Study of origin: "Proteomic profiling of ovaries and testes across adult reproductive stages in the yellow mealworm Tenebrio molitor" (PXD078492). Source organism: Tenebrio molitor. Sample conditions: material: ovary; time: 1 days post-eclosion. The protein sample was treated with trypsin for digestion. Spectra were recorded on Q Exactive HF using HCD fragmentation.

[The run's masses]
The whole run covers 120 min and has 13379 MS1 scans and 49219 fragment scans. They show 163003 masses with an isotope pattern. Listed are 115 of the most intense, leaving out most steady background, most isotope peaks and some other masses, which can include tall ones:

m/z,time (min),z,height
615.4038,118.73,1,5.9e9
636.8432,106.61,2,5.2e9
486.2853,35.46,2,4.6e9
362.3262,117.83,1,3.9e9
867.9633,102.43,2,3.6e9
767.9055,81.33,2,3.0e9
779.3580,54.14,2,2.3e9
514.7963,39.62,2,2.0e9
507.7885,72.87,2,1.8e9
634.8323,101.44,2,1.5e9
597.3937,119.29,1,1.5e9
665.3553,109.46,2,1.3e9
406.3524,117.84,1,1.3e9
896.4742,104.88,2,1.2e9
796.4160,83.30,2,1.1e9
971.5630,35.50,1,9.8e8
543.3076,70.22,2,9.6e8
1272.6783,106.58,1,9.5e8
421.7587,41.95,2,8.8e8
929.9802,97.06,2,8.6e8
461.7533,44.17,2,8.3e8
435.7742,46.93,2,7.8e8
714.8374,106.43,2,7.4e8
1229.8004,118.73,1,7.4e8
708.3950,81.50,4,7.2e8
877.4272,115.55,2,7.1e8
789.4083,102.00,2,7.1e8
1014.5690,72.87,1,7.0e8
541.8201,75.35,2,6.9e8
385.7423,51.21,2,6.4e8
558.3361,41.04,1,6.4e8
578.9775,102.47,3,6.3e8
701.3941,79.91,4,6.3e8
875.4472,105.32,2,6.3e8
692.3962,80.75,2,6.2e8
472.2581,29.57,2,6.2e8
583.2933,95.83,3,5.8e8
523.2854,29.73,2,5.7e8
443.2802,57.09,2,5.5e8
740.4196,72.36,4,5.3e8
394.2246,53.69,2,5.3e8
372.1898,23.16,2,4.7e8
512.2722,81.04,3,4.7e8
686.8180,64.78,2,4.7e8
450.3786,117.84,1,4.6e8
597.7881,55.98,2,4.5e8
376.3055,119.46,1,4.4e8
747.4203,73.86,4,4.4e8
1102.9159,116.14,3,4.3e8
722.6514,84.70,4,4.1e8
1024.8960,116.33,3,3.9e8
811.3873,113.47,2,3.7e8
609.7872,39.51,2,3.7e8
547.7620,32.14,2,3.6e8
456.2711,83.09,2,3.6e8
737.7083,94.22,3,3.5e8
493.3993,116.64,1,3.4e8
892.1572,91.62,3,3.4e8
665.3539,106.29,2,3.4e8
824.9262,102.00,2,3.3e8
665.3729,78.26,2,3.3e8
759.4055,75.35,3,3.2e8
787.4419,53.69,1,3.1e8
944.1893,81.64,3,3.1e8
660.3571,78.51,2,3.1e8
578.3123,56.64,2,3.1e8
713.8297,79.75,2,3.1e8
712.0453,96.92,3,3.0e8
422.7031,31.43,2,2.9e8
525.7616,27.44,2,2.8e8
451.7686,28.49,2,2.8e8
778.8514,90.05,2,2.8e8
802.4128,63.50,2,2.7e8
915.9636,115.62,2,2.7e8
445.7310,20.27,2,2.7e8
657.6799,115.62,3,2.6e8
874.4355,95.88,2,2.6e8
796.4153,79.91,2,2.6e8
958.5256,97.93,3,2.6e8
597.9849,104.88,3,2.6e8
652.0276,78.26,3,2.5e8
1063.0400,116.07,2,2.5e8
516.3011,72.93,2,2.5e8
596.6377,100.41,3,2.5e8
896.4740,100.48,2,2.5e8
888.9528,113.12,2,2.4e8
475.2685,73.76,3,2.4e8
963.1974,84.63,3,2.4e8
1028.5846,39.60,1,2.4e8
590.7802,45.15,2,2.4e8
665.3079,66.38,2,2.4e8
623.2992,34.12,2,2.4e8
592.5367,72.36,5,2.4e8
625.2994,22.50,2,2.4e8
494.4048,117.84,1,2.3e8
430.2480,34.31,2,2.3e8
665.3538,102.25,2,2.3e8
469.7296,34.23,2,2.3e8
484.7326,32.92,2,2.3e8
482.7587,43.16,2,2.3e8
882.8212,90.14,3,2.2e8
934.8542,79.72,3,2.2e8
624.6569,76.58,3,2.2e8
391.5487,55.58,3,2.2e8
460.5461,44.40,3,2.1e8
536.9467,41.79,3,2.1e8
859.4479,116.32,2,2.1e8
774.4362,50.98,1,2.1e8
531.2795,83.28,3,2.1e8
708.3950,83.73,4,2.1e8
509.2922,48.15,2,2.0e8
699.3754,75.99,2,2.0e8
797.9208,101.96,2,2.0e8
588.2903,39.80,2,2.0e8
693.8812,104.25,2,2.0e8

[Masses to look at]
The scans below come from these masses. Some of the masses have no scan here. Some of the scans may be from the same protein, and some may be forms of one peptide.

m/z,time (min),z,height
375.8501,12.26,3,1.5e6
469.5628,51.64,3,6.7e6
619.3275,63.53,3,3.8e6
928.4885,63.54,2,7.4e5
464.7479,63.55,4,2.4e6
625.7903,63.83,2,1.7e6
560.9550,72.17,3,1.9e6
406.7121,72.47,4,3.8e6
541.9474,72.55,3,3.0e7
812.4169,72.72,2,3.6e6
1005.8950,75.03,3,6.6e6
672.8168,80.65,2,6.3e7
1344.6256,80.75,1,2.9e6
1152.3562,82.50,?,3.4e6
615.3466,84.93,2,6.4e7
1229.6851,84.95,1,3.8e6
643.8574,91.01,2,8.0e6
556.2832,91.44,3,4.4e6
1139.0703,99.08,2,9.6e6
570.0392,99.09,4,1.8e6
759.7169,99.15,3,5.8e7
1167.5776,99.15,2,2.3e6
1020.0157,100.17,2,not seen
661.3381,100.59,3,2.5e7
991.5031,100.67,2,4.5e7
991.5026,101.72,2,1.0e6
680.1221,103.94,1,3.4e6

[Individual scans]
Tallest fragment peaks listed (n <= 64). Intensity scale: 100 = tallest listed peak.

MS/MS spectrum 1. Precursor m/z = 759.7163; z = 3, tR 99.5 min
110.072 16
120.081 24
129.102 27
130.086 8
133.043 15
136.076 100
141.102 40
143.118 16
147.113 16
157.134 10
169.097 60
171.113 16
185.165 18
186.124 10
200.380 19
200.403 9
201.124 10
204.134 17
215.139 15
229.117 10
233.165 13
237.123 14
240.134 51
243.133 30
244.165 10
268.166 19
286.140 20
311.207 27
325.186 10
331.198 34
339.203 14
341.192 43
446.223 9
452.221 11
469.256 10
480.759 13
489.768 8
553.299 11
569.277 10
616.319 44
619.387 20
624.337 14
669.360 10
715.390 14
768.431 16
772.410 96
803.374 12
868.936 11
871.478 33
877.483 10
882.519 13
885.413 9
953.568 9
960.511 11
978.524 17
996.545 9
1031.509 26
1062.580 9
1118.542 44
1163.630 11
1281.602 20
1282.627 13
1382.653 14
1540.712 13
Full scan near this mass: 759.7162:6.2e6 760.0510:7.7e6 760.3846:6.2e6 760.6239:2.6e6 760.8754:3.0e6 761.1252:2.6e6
Putative peptide: APAVGIDLGTTYSC[Carbamidomethyl]VGVFQHGK
Estimated confidence: firm
Source protein: Heat shock 70 kDa protein cognate 4 (GEV33_012327, A0A8J6H9Z3)
Ions assigned:
* 110.072 = imm. H
* 120.081 = imm. F
* 129.102 = y1-H2O
* 130.086 = y1-NH3
* 133.043 = imm. C(cam)
* 136.076 = imm. Y
* 141.102 = a2
* 143.118 = internal AV-CO
* 147.113 = y1
* 169.097 = b2
* 171.113 = internal AV
* 186.124 = y2-H2O
* 201.124 = internal ID-CO
* 204.134 = y2
* 229.117 = internal ID
* 240.134 = b3
* 268.166 = internal PAV
* 286.140 = internal GID
* 311.207 = a4
* 325.186 = internal PAVG
* 339.203 = b4
* 341.192 = y3
* 452.221 = y4-NH3
* 469.256 = y4
* 553.299 = internal PAVGID
* 616.319 = y5
* 624.337 = b7
* 715.390 = y6
* 772.410 = y7
* 871.478 = y8
* 877.483 = b10-H2O
* 978.524 = b11-H2O
* 996.545 = b11
* 1031.509 = y9
* 1118.542 = y10
* 1281.602 = y11
* 1382.653 = y12
* 1540.712 = y14

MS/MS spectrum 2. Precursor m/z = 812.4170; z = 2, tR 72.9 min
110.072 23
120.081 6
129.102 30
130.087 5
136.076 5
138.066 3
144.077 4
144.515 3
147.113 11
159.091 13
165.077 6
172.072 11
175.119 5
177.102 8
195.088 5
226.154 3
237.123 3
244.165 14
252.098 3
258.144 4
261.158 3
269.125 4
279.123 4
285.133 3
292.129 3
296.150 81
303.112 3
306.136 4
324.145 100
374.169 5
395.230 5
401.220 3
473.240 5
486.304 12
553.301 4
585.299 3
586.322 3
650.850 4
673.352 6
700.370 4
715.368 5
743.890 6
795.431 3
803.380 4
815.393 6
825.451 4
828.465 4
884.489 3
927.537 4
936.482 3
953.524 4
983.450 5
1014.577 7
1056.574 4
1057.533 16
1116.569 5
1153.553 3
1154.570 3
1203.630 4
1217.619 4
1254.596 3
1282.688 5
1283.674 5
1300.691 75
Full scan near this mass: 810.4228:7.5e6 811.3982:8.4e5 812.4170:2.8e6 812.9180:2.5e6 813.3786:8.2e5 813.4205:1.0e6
Putative peptide: HWPFEVLNDGGKPK
Estimated confidence: firm
Source protein: Heat shock 70 kDa protein cognate 4 (GEV33_012327, A0A8J6H9Z3)
Ions assigned:
* 110.072 = imm. H
* 120.081 = imm. F
* 129.102 = y1-H2O
* 130.087 = y1-NH3
* 147.113 = y1
* 159.091 = imm. W
* 226.154 = y2-H2O
* 244.165 = y2
* 296.150 = a2
* 306.136 = b2-H2O
* 324.145 = b2
* 374.169 = internal PFE
* 473.240 = internal PFEV
* 486.304 = y5
* 586.322 = internal PFEVL
* 650.850 = y12 2+
* 700.370 = internal PFEVLN
* 715.368 = y7
* 743.890 = y13 2+
* 828.465 = y8
* 1056.574 = y10
* 1203.630 = y11
* 1282.688 = y12-H2O
* 1283.674 = y12-NH3
* 1300.691 = y12

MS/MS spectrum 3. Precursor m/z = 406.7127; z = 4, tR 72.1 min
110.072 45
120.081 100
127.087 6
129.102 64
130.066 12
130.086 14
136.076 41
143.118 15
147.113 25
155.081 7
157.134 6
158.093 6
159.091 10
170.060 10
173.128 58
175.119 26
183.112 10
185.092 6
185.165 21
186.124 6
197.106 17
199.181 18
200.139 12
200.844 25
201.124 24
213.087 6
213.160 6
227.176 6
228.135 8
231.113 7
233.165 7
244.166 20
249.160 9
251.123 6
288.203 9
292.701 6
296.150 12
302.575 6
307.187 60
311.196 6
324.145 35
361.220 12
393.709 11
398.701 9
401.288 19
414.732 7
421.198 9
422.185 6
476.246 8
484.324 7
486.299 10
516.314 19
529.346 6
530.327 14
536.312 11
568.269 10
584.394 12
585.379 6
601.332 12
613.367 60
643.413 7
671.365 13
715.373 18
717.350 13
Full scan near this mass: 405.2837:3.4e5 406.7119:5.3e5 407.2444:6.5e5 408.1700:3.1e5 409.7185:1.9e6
The same neutral mass as scan 2, at another charge. The peaks in common include scan 2's b2, y1, y2, y5 and y7.
Putative peptide: HWPFEVLNDGGKPK
Estimated confidence: firm
Source protein: Heat shock 70 kDa protein cognate 4 (GEV33_012327, A0A8J6H9Z3)
Ions assigned:
* 110.072 = imm. H
* 120.081 = imm. F
* 129.102 = y1-H2O
* 130.086 = y1-NH3
* 147.113 = y1
* 159.091 = imm. W
* 244.166 = y2
* 296.150 = a2
* 324.145 = b2
* 414.732 = y8 2+
* 421.198 = b3
* 486.299 = y5
* 568.269 = b4
* 601.332 = y6
* 715.373 = y7

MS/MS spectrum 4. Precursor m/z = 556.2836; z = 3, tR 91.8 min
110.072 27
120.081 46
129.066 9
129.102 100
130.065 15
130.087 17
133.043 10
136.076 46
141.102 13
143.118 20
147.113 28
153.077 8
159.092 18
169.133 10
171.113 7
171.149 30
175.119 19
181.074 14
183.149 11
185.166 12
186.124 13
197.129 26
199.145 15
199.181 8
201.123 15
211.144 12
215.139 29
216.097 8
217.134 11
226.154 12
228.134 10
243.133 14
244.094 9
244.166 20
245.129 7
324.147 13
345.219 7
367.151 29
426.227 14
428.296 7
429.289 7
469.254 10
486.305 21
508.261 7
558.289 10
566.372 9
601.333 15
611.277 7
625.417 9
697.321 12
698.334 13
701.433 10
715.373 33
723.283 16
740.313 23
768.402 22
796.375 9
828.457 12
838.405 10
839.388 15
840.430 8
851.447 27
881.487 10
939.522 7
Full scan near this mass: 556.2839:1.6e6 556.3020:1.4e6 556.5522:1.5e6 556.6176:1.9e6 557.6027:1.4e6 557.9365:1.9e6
Against scan 3, the neutral mass is about 43.01 Da heavier. The peaks in common include that scan's y1, y2, y5, y6 and y7. Moved by the same mass: that scan's b2 to 367.151, b4 to 611.277.
Putative peptide: [Carbamyl]-HWPFEVLNDGGKPK
Estimated confidence: good
Source protein: Heat shock 70 kDa protein cognate 4 (GEV33_012327, A0A8J6H9Z3)
Ions assigned:
* 110.072 = imm. H
* 120.081 = imm. F
* 129.102 = y1-H2O
* 130.087 = y1-NH3
* 147.113 = y1
* 153.077 = a1
* 159.092 = imm. W
* 181.074 = b1
* 226.154 = y2-H2O
* 244.166 = y2
* 367.151 = b2
* 429.289 = y4
* 486.305 = y5
* 601.333 = y6
* 611.277 = b4
* 715.373 = y7
* 740.313 = b5
* 828.457 = y8
* 839.388 = b6

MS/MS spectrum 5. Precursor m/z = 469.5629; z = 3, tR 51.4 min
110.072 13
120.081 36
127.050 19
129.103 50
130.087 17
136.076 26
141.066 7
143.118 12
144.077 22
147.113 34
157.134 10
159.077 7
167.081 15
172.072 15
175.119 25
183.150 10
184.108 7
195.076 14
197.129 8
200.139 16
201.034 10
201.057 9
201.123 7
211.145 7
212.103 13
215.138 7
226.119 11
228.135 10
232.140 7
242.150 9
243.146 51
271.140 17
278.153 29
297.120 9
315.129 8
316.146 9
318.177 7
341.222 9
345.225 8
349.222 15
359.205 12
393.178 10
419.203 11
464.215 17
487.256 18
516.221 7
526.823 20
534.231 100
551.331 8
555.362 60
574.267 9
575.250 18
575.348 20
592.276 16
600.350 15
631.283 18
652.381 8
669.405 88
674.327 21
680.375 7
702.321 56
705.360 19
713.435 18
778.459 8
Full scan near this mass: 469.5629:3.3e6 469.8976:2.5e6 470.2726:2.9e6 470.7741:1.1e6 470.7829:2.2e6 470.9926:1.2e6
Putative peptide: RFDDPAIQADMK
Estimated confidence: firm
Source protein: Heat shock 70 kDa protein cognate 4 (GEV33_012327, A0A8J6H9Z3)
Ions assigned:
* 120.081 = imm. F
* 129.103 = y1-H2O
* 130.087 = y1-NH3
* 144.077 = b2-NH3 2+
* 147.113 = y1
* 278.153 = y2
* 315.129 = internal QAD
* 316.146 = b5 2+
* 393.178 = y3
* 419.203 = b3
* 464.215 = y4
* 516.221 = b4-H2O
* 534.231 = b4
* 574.267 = y5-H2O
* 575.250 = y5-NH3
* 592.276 = y5
* 631.283 = b5
* 674.327 = a6
* 702.321 = b6
* 705.360 = y6

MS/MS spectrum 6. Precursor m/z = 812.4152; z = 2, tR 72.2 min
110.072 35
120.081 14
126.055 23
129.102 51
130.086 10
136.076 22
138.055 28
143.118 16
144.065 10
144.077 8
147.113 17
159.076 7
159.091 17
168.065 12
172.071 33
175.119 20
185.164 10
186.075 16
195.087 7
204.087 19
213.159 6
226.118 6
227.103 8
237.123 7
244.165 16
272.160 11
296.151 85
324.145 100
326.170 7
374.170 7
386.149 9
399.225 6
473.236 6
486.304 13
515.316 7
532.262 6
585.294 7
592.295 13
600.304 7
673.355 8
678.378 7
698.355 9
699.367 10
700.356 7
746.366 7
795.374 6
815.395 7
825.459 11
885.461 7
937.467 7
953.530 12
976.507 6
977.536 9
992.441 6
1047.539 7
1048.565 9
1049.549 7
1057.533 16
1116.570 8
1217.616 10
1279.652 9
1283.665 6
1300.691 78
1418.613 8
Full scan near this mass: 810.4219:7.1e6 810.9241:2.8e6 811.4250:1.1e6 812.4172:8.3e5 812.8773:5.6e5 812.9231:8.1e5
Same precursor as scan 2. The peaks in common include scan 2's b2, y1, y2, y5 and y12.
Putative peptide: HWPFEVLNDGGKPK
Estimated confidence: good
Source protein: Heat shock 70 kDa protein cognate 4 (GEV33_012327, A0A8J6H9Z3)
Ions assigned:
* 110.072 = imm. H
* 120.081 = imm. F
* 129.102 = y1-H2O
* 130.086 = y1-NH3
* 147.113 = y1
* 159.091 = imm. W
* 185.164 = internal VL-CO
* 213.159 = internal VL
* 244.165 = y2
* 296.151 = a2
* 324.145 = b2
* 374.170 = internal PFE
* 473.236 = internal PFEV
* 486.304 = y5
* 1283.665 = y12-NH3
* 1300.691 = y12

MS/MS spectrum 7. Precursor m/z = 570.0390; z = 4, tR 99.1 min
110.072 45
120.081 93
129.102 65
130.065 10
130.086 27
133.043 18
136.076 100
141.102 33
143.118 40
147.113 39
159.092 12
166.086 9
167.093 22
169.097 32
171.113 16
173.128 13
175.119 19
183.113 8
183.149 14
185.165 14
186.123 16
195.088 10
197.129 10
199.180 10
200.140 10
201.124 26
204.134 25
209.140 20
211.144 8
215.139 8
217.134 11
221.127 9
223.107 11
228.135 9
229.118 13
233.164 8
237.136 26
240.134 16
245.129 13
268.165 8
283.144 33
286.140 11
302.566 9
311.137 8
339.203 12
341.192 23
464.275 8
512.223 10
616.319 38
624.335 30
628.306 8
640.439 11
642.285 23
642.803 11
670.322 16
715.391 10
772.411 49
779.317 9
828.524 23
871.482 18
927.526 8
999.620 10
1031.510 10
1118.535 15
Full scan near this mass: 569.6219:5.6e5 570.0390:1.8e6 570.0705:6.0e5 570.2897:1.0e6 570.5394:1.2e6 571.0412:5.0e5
The same neutral mass as scan 1, in a different charge state and at about the same time. Recurring here: scan 1's y2, y3, y5, y6, y7, y8, y9 and y10.
Putative peptide: APAVGIDLGTTYSC[Carbamidomethyl]VGVFQHGK
Estimated confidence: firm
Source protein: Heat shock 70 kDa protein cognate 4 (GEV33_012327, A0A8J6H9Z3)
Ions assigned:
* 110.072 = imm. H
* 120.081 = imm. F
* 129.102 = y1-H2O
* 130.086 = y1-NH3
* 133.043 = imm. C(cam)
* 136.076 = imm. Y
* 141.102 = a2
* 143.118 = internal AV-CO
* 147.113 = y1
* 167.093 = internal HG-CO
* 169.097 = b2
* 171.113 = internal AV
* 186.123 = y2-H2O
* 195.088 = internal HG
* 201.124 = internal ID-CO
* 204.134 = y2
* 228.135 = internal AVG
* 229.118 = internal ID
* 240.134 = b3
* 268.165 = internal PAV
* 286.140 = internal GID
* 339.203 = b4
* 341.192 = y3
* 616.319 = y5
* 624.335 = b7
* 715.391 = y6
* 772.411 = y7
* 871.482 = y8
* 1031.510 = y9
* 1118.535 = y10

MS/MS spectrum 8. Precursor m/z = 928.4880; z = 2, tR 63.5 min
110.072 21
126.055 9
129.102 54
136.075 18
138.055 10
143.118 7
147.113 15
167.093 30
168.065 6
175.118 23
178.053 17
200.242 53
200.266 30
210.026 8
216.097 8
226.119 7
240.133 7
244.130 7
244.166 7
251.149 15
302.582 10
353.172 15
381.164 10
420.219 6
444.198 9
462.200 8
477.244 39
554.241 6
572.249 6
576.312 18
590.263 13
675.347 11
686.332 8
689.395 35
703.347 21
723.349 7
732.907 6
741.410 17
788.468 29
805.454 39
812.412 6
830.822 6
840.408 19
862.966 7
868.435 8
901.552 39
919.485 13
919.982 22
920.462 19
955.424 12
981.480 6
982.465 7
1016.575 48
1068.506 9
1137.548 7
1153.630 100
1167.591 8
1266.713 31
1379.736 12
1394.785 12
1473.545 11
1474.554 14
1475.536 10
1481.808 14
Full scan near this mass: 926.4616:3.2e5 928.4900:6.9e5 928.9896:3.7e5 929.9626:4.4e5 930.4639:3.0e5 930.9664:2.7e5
Putative peptide: MDKSQIHDIVLVGGSTR
Estimated confidence: firm
Source protein: Heat shock 70 kDa protein cognate 4 (GEV33_012327, A0A8J6H9Z3)
Ions assigned:
* 110.072 = imm. H
* 175.118 = y1
* 216.097 = internal SQ
* 244.130 = internal DK
* 251.149 = internal IH
* 420.219 = y4
* 444.198 = b4-H2O
* 462.200 = b4
* 477.244 = y5
* 572.249 = b5-H2O
* 576.312 = y6
* 590.263 = b5
* 675.347 = a6
* 689.395 = y7
* 703.347 = b6
* 732.907 = y14-NH3 2+
* 741.410 = y14 2+
* 788.468 = y8
* 805.454 = y15 2+
* 812.412 = a7
* 840.408 = b7
* 862.966 = y16 2+
* 901.552 = y9
* 919.485 = precursor-H2O 2+
* 919.982 = precursor-NH3 2+
* 955.424 = b8
* 1016.575 = y10
* 1068.506 = b9
* 1153.630 = y11
* 1167.591 = b10
* 1266.713 = y12
* 1379.736 = b12
* 1394.785 = y13
* 1481.808 = y14

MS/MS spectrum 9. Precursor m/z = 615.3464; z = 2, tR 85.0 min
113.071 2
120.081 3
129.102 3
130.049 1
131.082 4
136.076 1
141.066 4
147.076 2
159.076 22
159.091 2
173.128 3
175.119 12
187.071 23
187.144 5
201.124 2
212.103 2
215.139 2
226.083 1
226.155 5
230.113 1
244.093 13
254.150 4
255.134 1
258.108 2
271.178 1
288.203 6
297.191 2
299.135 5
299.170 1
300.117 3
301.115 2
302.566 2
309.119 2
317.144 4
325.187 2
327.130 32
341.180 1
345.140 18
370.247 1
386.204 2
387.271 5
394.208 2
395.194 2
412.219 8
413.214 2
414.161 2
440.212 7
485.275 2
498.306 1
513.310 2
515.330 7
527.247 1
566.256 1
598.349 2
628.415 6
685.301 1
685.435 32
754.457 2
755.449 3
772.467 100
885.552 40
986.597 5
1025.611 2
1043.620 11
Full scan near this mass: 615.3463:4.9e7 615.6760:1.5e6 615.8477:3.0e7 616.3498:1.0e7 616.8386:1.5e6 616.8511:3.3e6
Putative peptide: DAGTISGLQVLR
Estimated confidence: firm
Source protein: Heat shock 70 kDa protein cognate 4 (GEV33_012327, A0A8J6H9Z3)
Ions assigned:
* 159.076 = a2
* 173.128 = internal IS-CO
* 175.119 = y1
* 187.071 = b2
* 187.144 = internal TI-CO
* 201.124 = internal IS
* 212.103 = internal AGT-H2O
* 215.139 = internal TI
* 226.083 = b3-H2O
* 230.113 = internal AGT
* 244.093 = b3
* 271.178 = y2-NH3
* 288.203 = y2
* 299.170 = internal GLQ
* 317.144 = a4
* 327.130 = b4-H2O
* 345.140 = b4
* 370.247 = y3-NH3
* 386.204 = internal SGLQ
* 387.271 = y3
* 440.212 = b5-H2O
* 498.306 = y4-NH3
* 513.310 = y10-H2O 2+
* 515.330 = y4
* 527.247 = b6-H2O
* 628.415 = y5
* 685.435 = y6
* 754.457 = y7-H2O
* 772.467 = y7
* 885.552 = y8
* 986.597 = y9
* 1025.611 = y10-H2O
* 1043.620 = y10

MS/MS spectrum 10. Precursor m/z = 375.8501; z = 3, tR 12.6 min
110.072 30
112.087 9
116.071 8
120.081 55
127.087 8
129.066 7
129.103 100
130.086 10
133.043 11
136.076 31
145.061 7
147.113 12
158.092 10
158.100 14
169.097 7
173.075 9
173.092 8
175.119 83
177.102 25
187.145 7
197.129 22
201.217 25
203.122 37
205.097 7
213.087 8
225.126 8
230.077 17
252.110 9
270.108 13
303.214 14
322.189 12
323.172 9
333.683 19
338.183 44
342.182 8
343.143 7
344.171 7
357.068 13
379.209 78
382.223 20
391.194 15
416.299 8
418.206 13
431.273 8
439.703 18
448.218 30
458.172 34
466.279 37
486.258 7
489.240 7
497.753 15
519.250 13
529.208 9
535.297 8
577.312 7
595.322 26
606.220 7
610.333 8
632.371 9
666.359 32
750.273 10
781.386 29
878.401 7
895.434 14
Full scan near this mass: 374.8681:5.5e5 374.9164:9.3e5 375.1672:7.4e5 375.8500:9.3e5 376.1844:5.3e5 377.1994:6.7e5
Putative peptide: MVNDAEKYR
Estimated confidence: firm
Source protein: Heat shock 70 kDa protein cognate 4 (GEV33_012327, A0A8J6H9Z3)
Ions assigned:
* 112.087 = imm. R-NH3
* 136.076 = imm. Y
* 158.092 = y1-NH3
* 175.119 = y1
* 203.122 = a2
* 225.126 = y3-NH3 2+
* 333.683 = y5 2+
* 338.183 = y2
* 391.194 = y6 2+
* 439.703 = y7-NH3 2+
* 448.218 = y7 2+
* 466.279 = y3
* 489.240 = y8-NH3 2+
* 497.753 = y8 2+
* 577.312 = y4-H2O
* 595.322 = y4
* 666.359 = y5
* 781.386 = y6
* 878.401 = y7-NH3
* 895.434 = y7

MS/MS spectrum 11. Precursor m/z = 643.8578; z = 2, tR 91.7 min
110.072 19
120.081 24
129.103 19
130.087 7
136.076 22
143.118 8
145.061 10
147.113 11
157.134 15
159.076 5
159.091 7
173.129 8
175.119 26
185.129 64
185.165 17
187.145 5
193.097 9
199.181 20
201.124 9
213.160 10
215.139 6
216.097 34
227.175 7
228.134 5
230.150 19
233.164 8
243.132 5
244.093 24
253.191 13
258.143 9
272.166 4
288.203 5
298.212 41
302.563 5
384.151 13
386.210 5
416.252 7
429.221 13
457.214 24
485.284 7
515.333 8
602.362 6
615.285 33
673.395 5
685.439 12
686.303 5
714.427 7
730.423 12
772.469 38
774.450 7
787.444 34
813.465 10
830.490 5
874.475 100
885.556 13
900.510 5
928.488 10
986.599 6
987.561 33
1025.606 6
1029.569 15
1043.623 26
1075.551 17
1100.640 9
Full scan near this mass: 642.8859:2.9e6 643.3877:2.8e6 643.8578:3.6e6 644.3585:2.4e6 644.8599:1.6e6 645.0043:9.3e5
Putative peptide: [Carbamidomethyl]-DAGTISGLQVLR
Estimated confidence: tentative
Close rivals: D[Carbamidomethyl]AGTISGLQVLR - speculative
The peaks do not settle the modification site.
Source protein: Heat shock 70 kDa protein cognate 4 (GEV33_012327, A0A8J6H9Z3), if the peptide is right
Ions assigned (best match):
* 145.061 = a1
* 175.119 = y1
* 216.097 = a2
* 244.093 = b2
* 258.143 = internal ISG
* 288.203 = y2
* 384.151 = b4-H2O
* 485.284 = y9-NH3 2+
* 515.333 = y4
* 685.439 = y6
* 772.469 = y7
* 885.556 = y8
* 986.599 = y9
* 1025.606 = y10-H2O
* 1043.623 = y10

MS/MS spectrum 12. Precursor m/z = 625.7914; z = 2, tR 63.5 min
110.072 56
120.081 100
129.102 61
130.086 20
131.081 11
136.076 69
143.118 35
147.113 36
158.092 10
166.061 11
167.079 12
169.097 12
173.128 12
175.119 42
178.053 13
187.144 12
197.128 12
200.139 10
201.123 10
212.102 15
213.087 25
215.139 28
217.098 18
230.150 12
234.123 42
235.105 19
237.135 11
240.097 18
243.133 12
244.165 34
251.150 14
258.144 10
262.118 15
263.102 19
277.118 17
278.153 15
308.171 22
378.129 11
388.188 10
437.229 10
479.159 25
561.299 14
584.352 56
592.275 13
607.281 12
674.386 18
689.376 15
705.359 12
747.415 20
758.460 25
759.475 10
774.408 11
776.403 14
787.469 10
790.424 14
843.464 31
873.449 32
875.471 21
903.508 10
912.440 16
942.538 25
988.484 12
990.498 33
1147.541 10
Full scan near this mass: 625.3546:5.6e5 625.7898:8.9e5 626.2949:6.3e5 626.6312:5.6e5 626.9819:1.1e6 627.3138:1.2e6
Compared with scan 5, the neutral mass is about 156.10 Da lighter. Recurring here: that scan's y1, y2, y5 and y6. Moved by the same mass: scan 5's b3 to 263.102 (b2 here), b4 to 378.129 (b3 here).
Putative peptide: FDDPAIQADMK
Estimated confidence: firm
Source protein: Heat shock 70 kDa protein cognate 4 (GEV33_012327, A0A8J6H9Z3)
Ions assigned:
* 120.081 = imm. F
* 129.102 = y1-H2O
* 130.086 = y1-NH3
* 147.113 = y1
* 235.105 = a2
* 263.102 = b2
* 278.153 = y2
* 378.129 = b3
* 437.229 = y8 2+
* 592.275 = y5
* 705.359 = y6
* 776.403 = y7
* 873.449 = y8
* 988.484 = y9

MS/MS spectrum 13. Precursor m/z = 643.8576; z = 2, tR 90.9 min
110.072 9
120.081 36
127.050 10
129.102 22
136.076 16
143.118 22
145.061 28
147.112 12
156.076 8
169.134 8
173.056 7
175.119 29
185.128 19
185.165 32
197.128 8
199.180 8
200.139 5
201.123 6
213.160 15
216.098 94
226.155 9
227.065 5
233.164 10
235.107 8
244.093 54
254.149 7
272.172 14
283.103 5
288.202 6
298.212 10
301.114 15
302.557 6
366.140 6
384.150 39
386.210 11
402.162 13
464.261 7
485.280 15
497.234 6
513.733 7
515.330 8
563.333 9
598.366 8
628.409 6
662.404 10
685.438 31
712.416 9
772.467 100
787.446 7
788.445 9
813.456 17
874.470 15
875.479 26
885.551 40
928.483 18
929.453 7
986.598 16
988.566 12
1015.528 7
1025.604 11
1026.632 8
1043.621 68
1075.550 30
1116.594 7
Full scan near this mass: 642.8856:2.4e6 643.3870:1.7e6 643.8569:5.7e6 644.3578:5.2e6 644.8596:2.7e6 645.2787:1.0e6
Compared with scan 9, this peptide measures about 57.02 Da heavier. Shared peaks include scan 9's y2, y4, y5, y6, y7, y8, y9 and y10. Moved by the same mass: scan 9's b2 to 244.093, b3 to 301.114, b4 to 402.162.
Putative peptide: [Carbamidomethyl]-DAGTISGLQVLR
Estimated confidence: fair
Close rivals: D[Carbamidomethyl]AGTISGLQVLR - speculative
The peaks do not settle the modification site.
Source protein: Heat shock 70 kDa protein cognate 4 (GEV33_012327, A0A8J6H9Z3)
Ions assigned (best match):
* 145.061 = a1
* 173.056 = b1
* 175.119 = y1
* 185.165 = internal VL-CO
* 201.123 = internal IS
* 213.160 = internal VL
* 216.098 = a2
* 244.093 = b2
* 283.103 = b3-H2O
* 288.202 = y2
* 301.114 = b3
* 384.150 = b4-H2O
* 402.162 = b4
* 497.234 = b5-H2O
* 515.330 = y4
* 628.409 = y5
* 685.438 = y6
* 772.467 = y7
* 885.551 = y8
* 986.598 = y9
* 1025.604 = y10-H2O
* 1043.621 = y10

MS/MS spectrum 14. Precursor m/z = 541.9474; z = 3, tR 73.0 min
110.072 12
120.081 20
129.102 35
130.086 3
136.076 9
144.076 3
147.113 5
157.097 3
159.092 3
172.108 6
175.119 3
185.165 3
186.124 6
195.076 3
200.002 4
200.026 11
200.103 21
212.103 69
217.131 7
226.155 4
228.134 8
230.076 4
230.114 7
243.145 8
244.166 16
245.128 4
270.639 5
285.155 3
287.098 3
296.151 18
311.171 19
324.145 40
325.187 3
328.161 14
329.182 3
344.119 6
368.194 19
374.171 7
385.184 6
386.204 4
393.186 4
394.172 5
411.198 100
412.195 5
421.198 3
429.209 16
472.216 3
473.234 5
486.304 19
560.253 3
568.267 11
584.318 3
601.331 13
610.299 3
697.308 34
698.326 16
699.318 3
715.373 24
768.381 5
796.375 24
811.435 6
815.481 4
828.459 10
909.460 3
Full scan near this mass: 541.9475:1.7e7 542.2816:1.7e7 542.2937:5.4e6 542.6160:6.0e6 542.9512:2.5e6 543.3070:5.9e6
Same neutral mass as scan 2, at another charge and at about the same time. Shared peaks include that scan's b2, y1, y2, y5, y7 and y8.
Putative peptide: HWPFEVLNDGGKPK
Estimated confidence: firm
Source protein: Heat shock 70 kDa protein cognate 4 (GEV33_012327, A0A8J6H9Z3)
Ions assigned:
* 110.072 = imm. H
* 120.081 = imm. F
* 129.102 = y1-H2O
* 130.086 = y1-NH3
* 147.113 = y1
* 159.092 = imm. W
* 226.155 = y2-H2O
* 230.076 = internal DGG
* 243.145 = internal GGK
* 244.166 = y2
* 287.098 = internal NDG
* 296.151 = a2
* 324.145 = b2
* 344.119 = internal NDGG
* 374.171 = internal PFE
* 421.198 = b3
* 486.304 = y5
* 560.253 = internal WPFE
* 568.267 = b4
* 601.331 = y6
* 697.308 = b5
* 715.373 = y7
* 768.381 = a6
* 796.375 = b6
* 811.435 = y8-NH3
* 828.459 = y8
* 909.460 = b7

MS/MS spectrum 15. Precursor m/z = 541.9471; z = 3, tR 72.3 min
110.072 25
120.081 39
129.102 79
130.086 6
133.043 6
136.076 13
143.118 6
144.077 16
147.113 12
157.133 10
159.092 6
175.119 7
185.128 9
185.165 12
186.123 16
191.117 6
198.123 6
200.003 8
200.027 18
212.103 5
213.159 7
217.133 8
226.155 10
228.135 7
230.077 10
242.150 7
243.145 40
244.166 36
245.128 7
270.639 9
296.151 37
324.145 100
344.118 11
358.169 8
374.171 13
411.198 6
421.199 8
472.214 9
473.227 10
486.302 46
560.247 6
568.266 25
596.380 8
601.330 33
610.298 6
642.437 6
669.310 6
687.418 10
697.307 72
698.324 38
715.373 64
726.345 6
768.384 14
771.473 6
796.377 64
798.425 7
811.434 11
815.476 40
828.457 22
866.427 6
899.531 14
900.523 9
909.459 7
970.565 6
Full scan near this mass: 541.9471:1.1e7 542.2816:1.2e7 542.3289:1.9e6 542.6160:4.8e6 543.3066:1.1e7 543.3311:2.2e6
Same neutral mass as scan 2, in a different charge state. The peaks in common include that scan's b2, y1, y2, y5, y7 and y8.
Putative peptide: HWPFEVLNDGGKPK
Estimated confidence: firm
Source protein: Heat shock 70 kDa protein cognate 4 (GEV33_012327, A0A8J6H9Z3)
Ions assigned:
* 110.072 = imm. H
* 120.081 = imm. F
* 129.102 = y1-H2O
* 130.086 = y1-NH3
* 147.113 = y1
* 159.092 = imm. W
* 185.165 = internal VL-CO
* 186.123 = internal GK
* 213.159 = internal VL
* 217.133 = internal PF-CO
* 226.155 = y2-H2O
* 228.135 = internal LN
* 230.077 = internal ND
* 243.145 = internal GGK
* 244.166 = y2
* 245.128 = internal PF
* 296.151 = a2
* 324.145 = b2
* 344.118 = internal NDGG
* 358.169 = internal DGGK
* 374.171 = internal PFE
* 421.199 = b3
* 486.302 = y5
* 560.247 = internal WPFE
* 568.266 = b4
* 601.330 = y6
* 669.310 = a5
* 697.307 = b5
* 715.373 = y7
* 768.384 = a6
* 796.377 = b6
* 811.434 = y8-NH3
* 828.457 = y8
* 909.459 = b7

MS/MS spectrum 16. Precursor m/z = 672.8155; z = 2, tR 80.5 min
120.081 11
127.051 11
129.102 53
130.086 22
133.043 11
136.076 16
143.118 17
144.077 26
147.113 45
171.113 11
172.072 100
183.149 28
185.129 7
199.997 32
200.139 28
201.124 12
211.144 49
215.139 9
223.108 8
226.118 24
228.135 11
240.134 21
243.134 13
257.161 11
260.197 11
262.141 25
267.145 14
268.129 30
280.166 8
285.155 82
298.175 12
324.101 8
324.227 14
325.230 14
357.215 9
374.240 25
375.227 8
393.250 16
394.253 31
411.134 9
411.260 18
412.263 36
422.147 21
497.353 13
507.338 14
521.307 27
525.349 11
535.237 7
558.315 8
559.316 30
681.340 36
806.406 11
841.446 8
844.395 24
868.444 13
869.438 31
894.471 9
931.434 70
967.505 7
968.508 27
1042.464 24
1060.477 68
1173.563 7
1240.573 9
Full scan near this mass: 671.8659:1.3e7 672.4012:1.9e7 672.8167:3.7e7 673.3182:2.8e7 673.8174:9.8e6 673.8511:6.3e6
Putative peptide: NGLESYC[Carbamidomethyl]FNIK
Estimated confidence: firm
Source protein: Heat shock 70 kDa protein cognate 4 (GEV33_012327, A0A8J6H9Z3)
Ions assigned:
* 120.081 = imm. F
* 129.102 = y1-H2O
* 130.086 = y1-NH3
* 133.043 = imm. C(cam)
* 136.076 = imm. Y
* 143.118 = internal GL-CO
* 144.077 = a2
* 147.113 = y1
* 171.113 = internal GL
* 172.072 = b2
* 200.139 = internal NI-CO
* 215.139 = internal LE-CO
* 228.135 = internal NI
* 243.134 = internal LE
* 257.161 = a3
* 260.197 = y2
* 267.145 = b3-H2O
* 268.129 = b3-NH3
* 285.155 = b3
* 324.101 = internal YC[Carbamidomethyl]
* 357.215 = y3-NH3
* 374.240 = y3
* 411.134 = internal SYC[Carbamidomethyl]
* 422.147 = internal C[Carbamidomethyl]FN
* 521.307 = y4
* 535.237 = internal C[Carbamidomethyl]FNI
* 681.340 = y5
* 844.395 = y6
* 931.434 = y7
* 1042.464 = y8-H2O
* 1060.477 = y8
* 1173.563 = y9

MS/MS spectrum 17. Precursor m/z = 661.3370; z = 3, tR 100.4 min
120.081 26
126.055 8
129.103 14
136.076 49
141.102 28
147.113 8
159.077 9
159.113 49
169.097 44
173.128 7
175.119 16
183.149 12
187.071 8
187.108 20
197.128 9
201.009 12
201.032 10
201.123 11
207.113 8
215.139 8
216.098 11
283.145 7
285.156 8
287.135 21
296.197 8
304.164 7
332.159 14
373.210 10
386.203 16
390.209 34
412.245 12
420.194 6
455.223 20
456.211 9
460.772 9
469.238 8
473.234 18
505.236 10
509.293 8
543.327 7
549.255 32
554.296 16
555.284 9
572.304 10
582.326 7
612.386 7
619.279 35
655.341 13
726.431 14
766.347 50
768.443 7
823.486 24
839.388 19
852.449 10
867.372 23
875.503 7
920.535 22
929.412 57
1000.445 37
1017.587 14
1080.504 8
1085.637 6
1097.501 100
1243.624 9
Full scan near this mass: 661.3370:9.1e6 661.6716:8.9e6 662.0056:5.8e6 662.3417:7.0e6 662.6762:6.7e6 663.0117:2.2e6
Putative peptide: SVTNAVITVPAYFNDSQR
Estimated confidence: firm
Source protein: Heat shock 70 kDa protein cognate 4 (GEV33_012327, A0A8J6H9Z3)
Ions assigned:
* 120.081 = imm. F
* 136.076 = imm. Y
* 159.113 = a2
* 169.097 = b2-H2O
* 173.128 = internal VT-CO
* 175.119 = y1
* 187.108 = b2
* 197.128 = internal VP
* 201.123 = internal VT
* 215.139 = internal IT
* 216.098 = internal TN
* 285.156 = internal NAV
* 287.135 = internal TNA
* 332.159 = internal PAY
* 386.203 = internal VTNA
* 390.209 = y3
* 455.223 = b5-H2O
* 456.211 = b5-NH3
* 473.234 = b5
* 505.236 = y4
* 549.255 = y9 2+
* 554.296 = b6-H2O
* 572.304 = b6
* 619.279 = y5
* 655.341 = precursor-H2O 3+
* 766.347 = y6
* 929.412 = y7
* 1000.445 = y8
* 1097.501 = y9

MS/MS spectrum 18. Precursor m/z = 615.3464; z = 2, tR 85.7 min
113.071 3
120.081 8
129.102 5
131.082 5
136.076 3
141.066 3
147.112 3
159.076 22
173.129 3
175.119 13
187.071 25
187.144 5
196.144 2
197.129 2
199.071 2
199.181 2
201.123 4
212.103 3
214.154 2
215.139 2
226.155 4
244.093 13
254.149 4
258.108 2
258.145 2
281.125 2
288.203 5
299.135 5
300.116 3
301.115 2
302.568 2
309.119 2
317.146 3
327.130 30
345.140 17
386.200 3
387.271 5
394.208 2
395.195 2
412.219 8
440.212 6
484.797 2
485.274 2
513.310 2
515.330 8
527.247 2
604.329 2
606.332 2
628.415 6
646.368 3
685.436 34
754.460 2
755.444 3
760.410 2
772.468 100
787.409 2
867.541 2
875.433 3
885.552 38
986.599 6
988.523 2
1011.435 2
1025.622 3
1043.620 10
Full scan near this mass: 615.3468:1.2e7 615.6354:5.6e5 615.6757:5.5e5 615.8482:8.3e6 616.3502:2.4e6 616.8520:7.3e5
The same precursor as scan 9. The peaks in common include that scan's y3, y4, y5, y6, y7, y8, y9 and y10.
Putative peptide: DAGTISGLQVLR
Estimated confidence: firm
Source protein: Heat shock 70 kDa protein cognate 4 (GEV33_012327, A0A8J6H9Z3)
Ions assigned:
* 159.076 = a2
* 173.129 = internal IS-CO
* 175.119 = y1
* 187.071 = b2
* 187.144 = internal TI-CO
* 197.129 = internal TI-H2O
* 201.123 = internal IS
* 215.139 = internal TI
* 244.093 = b3
* 258.145 = internal ISG
* 288.203 = y2
* 317.146 = a4
* 327.130 = b4-H2O
* 345.140 = b4
* 386.200 = internal SGLQ
* 387.271 = y3
* 440.212 = b5-H2O
* 484.797 = y9-H2O 2+
* 513.310 = y10-H2O 2+
* 515.330 = y4
* 527.247 = b6-H2O
* 628.415 = y5
* 685.436 = y6
* 754.460 = y7-H2O
* 755.444 = y7-NH3
* 772.468 = y7
* 867.541 = y8-H2O
* 885.552 = y8
* 986.599 = y9
* 1043.620 = y10

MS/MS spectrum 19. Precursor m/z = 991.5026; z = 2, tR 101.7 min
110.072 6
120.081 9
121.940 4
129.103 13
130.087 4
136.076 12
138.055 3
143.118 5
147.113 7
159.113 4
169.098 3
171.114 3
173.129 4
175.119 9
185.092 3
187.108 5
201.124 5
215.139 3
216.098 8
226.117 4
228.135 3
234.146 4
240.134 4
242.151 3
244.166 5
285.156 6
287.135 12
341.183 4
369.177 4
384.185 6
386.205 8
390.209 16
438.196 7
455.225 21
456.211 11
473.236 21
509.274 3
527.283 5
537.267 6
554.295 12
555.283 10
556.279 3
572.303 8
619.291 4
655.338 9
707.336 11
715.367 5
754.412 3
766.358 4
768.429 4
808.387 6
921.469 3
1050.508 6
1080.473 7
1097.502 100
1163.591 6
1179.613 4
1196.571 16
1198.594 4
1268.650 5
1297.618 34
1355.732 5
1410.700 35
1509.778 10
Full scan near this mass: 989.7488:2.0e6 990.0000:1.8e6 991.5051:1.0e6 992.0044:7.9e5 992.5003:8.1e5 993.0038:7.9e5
Same neutral mass as scan 17, at another charge. Shared peaks include that scan's b2, b5, b6, y1, y3 and y9.
Putative peptide: SVTNAVITVPAYFNDSQR
Estimated confidence: firm
Source protein: Heat shock 70 kDa protein cognate 4 (GEV33_012327, A0A8J6H9Z3)
Ions assigned:
* 120.081 = imm. F
* 136.076 = imm. Y
* 143.118 = internal AV-CO
* 159.113 = a2
* 169.098 = b2-H2O
* 171.114 = internal AV
* 173.129 = internal VT-CO
* 175.119 = y1
* 187.108 = b2
* 201.124 = internal VT
* 215.139 = internal IT
* 216.098 = internal TN
* 285.156 = internal NAV
* 287.135 = internal TNA
* 384.185 = b4-H2O
* 386.205 = internal VTNA
* 390.209 = y3
* 455.225 = b5-H2O
* 456.211 = b5-NH3
* 473.236 = b5
* 554.295 = b6-H2O
* 555.283 = b6-NH3
* 572.303 = b6
* 768.429 = b8-H2O
* 1080.473 = y9-NH3
* 1097.502 = y9
* 1196.571 = y10
* 1297.618 = y11
* 1410.700 = y12
* 1509.778 = y13

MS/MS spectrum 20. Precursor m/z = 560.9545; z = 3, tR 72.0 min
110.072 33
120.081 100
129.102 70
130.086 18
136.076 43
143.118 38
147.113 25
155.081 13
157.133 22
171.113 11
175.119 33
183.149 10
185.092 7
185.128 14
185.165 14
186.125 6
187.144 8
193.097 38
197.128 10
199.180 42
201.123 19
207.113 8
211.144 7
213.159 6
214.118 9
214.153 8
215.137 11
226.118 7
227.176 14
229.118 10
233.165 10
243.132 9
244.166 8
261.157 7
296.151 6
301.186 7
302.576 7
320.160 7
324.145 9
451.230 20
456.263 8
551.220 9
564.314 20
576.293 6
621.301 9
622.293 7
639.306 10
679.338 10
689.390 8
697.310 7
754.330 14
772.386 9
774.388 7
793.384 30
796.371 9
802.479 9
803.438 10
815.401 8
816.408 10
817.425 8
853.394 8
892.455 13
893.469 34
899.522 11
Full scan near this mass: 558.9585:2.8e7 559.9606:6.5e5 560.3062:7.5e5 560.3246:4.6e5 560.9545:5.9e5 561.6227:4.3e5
Putative peptide: HWPFE[Carbamidomethyl]VLNDGGKPK
Estimated confidence: speculative
Close rivals: HWPFEVLND[Carbamidomethyl]GGKPK - speculative
The peaks do not settle the modification site.
Source protein: Heat shock 70 kDa protein cognate 4 (GEV33_012327, A0A8J6H9Z3), if the peptide is right
Ions assigned (best match):
* 110.072 = imm. H
* 120.081 = imm. F
* 129.102 = y1-H2O
* 130.086 = y1-NH3
* 147.113 = y1
* 244.166 = y2
* 296.151 = a2
* 324.145 = b2
* 754.330 = b5
* 853.394 = b6

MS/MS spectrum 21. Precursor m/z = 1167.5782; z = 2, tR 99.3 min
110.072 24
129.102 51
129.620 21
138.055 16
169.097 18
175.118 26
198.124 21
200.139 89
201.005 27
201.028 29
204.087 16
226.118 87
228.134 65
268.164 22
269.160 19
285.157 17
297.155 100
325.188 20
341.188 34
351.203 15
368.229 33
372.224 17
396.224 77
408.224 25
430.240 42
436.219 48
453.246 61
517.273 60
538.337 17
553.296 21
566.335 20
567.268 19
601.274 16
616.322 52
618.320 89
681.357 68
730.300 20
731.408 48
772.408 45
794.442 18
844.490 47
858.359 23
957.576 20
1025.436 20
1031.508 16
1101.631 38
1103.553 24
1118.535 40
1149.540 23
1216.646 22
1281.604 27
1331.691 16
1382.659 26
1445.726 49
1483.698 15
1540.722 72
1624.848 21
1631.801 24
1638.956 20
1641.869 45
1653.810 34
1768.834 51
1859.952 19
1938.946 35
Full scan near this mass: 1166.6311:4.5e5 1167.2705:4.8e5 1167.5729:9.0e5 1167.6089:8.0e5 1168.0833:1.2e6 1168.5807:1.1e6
Relative to scan 1, this peptide measures about 57.01 Da heavier. The peaks in common include that scan's y5, y7, y9, y10, y11, y12 and y14. Shifted by that mass: that scan's b2 to 226.118, b3 to 297.155, b4 to 396.224, b7 to 681.357.
Putative peptide: [Carbamidomethyl]-APAVGIDLGTTYSC[Carbamidomethyl]VGVFQHGK
Estimated confidence: good
Source protein: Heat shock 70 kDa protein cognate 4 (GEV33_012327, A0A8J6H9Z3)
Ions assigned:
* 110.072 = imm. H
* 129.102 = y1-H2O
* 169.097 = internal PA
* 198.124 = a2
* 226.118 = b2
* 228.134 = internal AVG
* 268.164 = internal PAV
* 269.160 = a3
* 297.155 = b3
* 325.188 = internal PAVG
* 368.229 = a4
* 396.224 = b4
* 453.246 = b5
* 538.337 = a6
* 553.296 = internal PAVGID
* 566.335 = b6
* 616.322 = y5
* 681.357 = b7
* 772.408 = y7
* 794.442 = b8
* 1031.508 = y9
* 1103.553 = y21 2+
* 1118.535 = y10
* 1281.604 = y11
* 1382.659 = y12
* 1483.698 = y13
* 1540.722 = y14
* 1653.810 = y15
* 1768.834 = y16
* 1938.946 = y18

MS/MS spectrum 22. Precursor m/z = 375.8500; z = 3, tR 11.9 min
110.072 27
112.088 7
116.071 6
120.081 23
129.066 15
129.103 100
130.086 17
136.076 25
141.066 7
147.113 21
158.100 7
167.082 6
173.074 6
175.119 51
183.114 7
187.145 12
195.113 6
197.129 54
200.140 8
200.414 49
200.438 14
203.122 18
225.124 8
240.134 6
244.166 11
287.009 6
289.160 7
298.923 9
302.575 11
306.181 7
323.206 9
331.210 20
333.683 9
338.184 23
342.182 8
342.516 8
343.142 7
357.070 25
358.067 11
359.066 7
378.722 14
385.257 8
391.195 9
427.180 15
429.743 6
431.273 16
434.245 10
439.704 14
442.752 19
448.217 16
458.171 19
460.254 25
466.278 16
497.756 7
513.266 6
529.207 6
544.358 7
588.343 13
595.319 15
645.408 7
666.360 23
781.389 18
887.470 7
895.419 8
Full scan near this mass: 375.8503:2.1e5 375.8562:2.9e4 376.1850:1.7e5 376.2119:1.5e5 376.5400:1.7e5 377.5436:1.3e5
The same precursor as scan 10. Recurring here: scan 10's y4, y5, y5 2+, y6, y6 2+, y7, y7 2+ and y8 2+.
Putative peptide: MVNDAEKYR
Estimated confidence: firm
Source protein: Heat shock 70 kDa protein cognate 4 (GEV33_012327, A0A8J6H9Z3)
Ions assigned:
* 112.088 = imm. R-NH3
* 136.076 = imm. Y
* 175.119 = y1
* 203.122 = a2
* 289.160 = y4-H2O 2+
* 333.683 = y5 2+
* 338.184 = y2
* 391.195 = y6 2+
* 439.704 = y7-NH3 2+
* 448.217 = y7 2+
* 466.278 = y3
* 497.756 = y8 2+
* 595.319 = y4
* 666.360 = y5
* 781.389 = y6
* 895.419 = y7

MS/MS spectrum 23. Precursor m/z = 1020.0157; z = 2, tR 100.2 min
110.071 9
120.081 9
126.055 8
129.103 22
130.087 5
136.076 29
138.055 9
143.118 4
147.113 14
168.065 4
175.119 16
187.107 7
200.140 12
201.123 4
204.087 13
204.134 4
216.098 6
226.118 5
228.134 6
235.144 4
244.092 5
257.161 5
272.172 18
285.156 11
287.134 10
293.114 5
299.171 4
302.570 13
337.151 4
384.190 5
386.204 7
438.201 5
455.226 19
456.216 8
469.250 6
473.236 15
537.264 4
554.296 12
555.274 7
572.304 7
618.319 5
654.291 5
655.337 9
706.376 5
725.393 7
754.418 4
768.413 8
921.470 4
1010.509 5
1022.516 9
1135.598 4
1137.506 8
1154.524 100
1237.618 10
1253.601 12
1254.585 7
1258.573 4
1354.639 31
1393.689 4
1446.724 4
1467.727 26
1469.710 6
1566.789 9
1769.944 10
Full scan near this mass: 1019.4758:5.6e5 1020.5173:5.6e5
Putative peptide: SVTNAVITVPAYFND[Carbamidomethyl]SQR
Estimated confidence: speculative
Source protein: Heat shock 70 kDa protein cognate 4 (GEV33_012327, A0A8J6H9Z3), if the peptide is right
Ions assigned:
* 120.081 = imm. F
* 136.076 = imm. Y
* 175.119 = y1
* 187.107 = b2
* 201.123 = internal VT
* 216.098 = internal TN
* 285.156 = internal NAV
* 287.134 = internal TNA
* 384.190 = b4-H2O
* 386.204 = internal VTNA
* 455.226 = b5-H2O
* 456.216 = b5-NH3
* 473.236 = b5
* 554.296 = b6-H2O
* 555.274 = b6-NH3
* 572.304 = b6
* 1137.506 = y9-NH3
* 1154.524 = y9
* 1253.601 = y10
* 1354.639 = y11
* 1467.727 = y12
* 1566.789 = y13

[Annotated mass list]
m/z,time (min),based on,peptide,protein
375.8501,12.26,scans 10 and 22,MVNDAEKYR,Heat shock 70 kDa protein cognate 4 (A0A8J6H9Z3)
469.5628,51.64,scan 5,RFDDPAIQADMK,Heat shock 70 kDa protein cognate 4 (A0A8J6H9Z3)
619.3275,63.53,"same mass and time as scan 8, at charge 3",MDKSQIHDIVLVGGSTR,Heat shock 70 kDa protein cognate 4 (A0A8J6H9Z3)
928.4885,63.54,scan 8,MDKSQIHDIVLVGGSTR,Heat shock 70 kDa protein cognate 4 (A0A8J6H9Z3)
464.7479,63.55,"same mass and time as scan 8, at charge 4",MDKSQIHDIVLVGGSTR,Heat shock 70 kDa protein cognate 4 (A0A8J6H9Z3)
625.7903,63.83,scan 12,FDDPAIQADMK,Heat shock 70 kDa protein cognate 4 (A0A8J6H9Z3)
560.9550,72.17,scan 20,HWPFE[Carbamidomethyl]VLNDGGKPK (only a guess),"Heat shock 70 kDa protein cognate 4 (A0A8J6H9Z3), if the peptide is right"
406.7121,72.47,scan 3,HWPFEVLNDGGKPK,Heat shock 70 kDa protein cognate 4 (A0A8J6H9Z3)
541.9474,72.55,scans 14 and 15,HWPFEVLNDGGKPK,Heat shock 70 kDa protein cognate 4 (A0A8J6H9Z3)
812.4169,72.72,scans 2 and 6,HWPFEVLNDGGKPK,Heat shock 70 kDa protein cognate 4 (A0A8J6H9Z3)
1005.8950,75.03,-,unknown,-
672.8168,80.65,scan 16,NGLESYC[Carbamidomethyl]FNIK,Heat shock 70 kDa protein cognate 4 (A0A8J6H9Z3)
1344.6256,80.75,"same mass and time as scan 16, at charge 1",NGLESYC[Carbamidomethyl]FNIK,Heat shock 70 kDa protein cognate 4 (A0A8J6H9Z3)
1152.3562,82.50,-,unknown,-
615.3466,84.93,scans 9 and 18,DAGTISGLQVLR,Heat shock 70 kDa protein cognate 4 (A0A8J6H9Z3)
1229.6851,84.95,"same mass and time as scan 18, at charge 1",DAGTISGLQVLR,Heat shock 70 kDa protein cognate 4 (A0A8J6H9Z3)
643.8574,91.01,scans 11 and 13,[Carbamidomethyl]-DAGTISGLQVLR (site uncertain),Heat shock 70 kDa protein cognate 4 (A0A8J6H9Z3)
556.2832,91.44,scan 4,[Carbamyl]-HWPFEVLNDGGKPK,Heat shock 70 kDa protein cognate 4 (A0A8J6H9Z3)
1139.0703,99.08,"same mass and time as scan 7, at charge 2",APAVGIDLGTTYSC[Carbamidomethyl]VGVFQHGK,Heat shock 70 kDa protein cognate 4 (A0A8J6H9Z3)
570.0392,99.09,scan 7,APAVGIDLGTTYSC[Carbamidomethyl]VGVFQHGK,Heat shock 70 kDa protein cognate 4 (A0A8J6H9Z3)
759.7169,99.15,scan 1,APAVGIDLGTTYSC[Carbamidomethyl]VGVFQHGK,Heat shock 70 kDa protein cognate 4 (A0A8J6H9Z3)
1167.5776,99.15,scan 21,[Carbamidomethyl]-APAVGIDLGTTYSC[Carbamidomethyl]VGVFQHGK,Heat shock 70 kDa protein cognate 4 (A0A8J6H9Z3)
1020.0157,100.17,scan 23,SVTNAVITVPAYFND[Carbamidomethyl]SQR (only a guess),"Heat shock 70 kDa protein cognate 4 (A0A8J6H9Z3), if the peptide is right"
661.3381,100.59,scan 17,SVTNAVITVPAYFNDSQR,Heat shock 70 kDa protein cognate 4 (A0A8J6H9Z3)
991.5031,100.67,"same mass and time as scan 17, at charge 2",SVTNAVITVPAYFNDSQR,Heat shock 70 kDa protein cognate 4 (A0A8J6H9Z3)
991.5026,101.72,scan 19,SVTNAVITVPAYFNDSQR,Heat shock 70 kDa protein cognate 4 (A0A8J6H9Z3)
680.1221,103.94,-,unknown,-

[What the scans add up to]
- Scans 1, 2, 3, 4, 5, 6, 7, 8, 9, 10, 12, 13, 14, 15, 16, 17, 18, 19, 21 and 22: 9 peptides of Heat shock 70 kDa protein cognate 4 (GEV33_012327, A0A8J6H9Z3). These scans cover residues 458-479, 531-556, 592-609, 614-625, 780-796, 972-980 and 994-1004 of its 1104 residues. Scans 11, 20 and 23 may belong here too.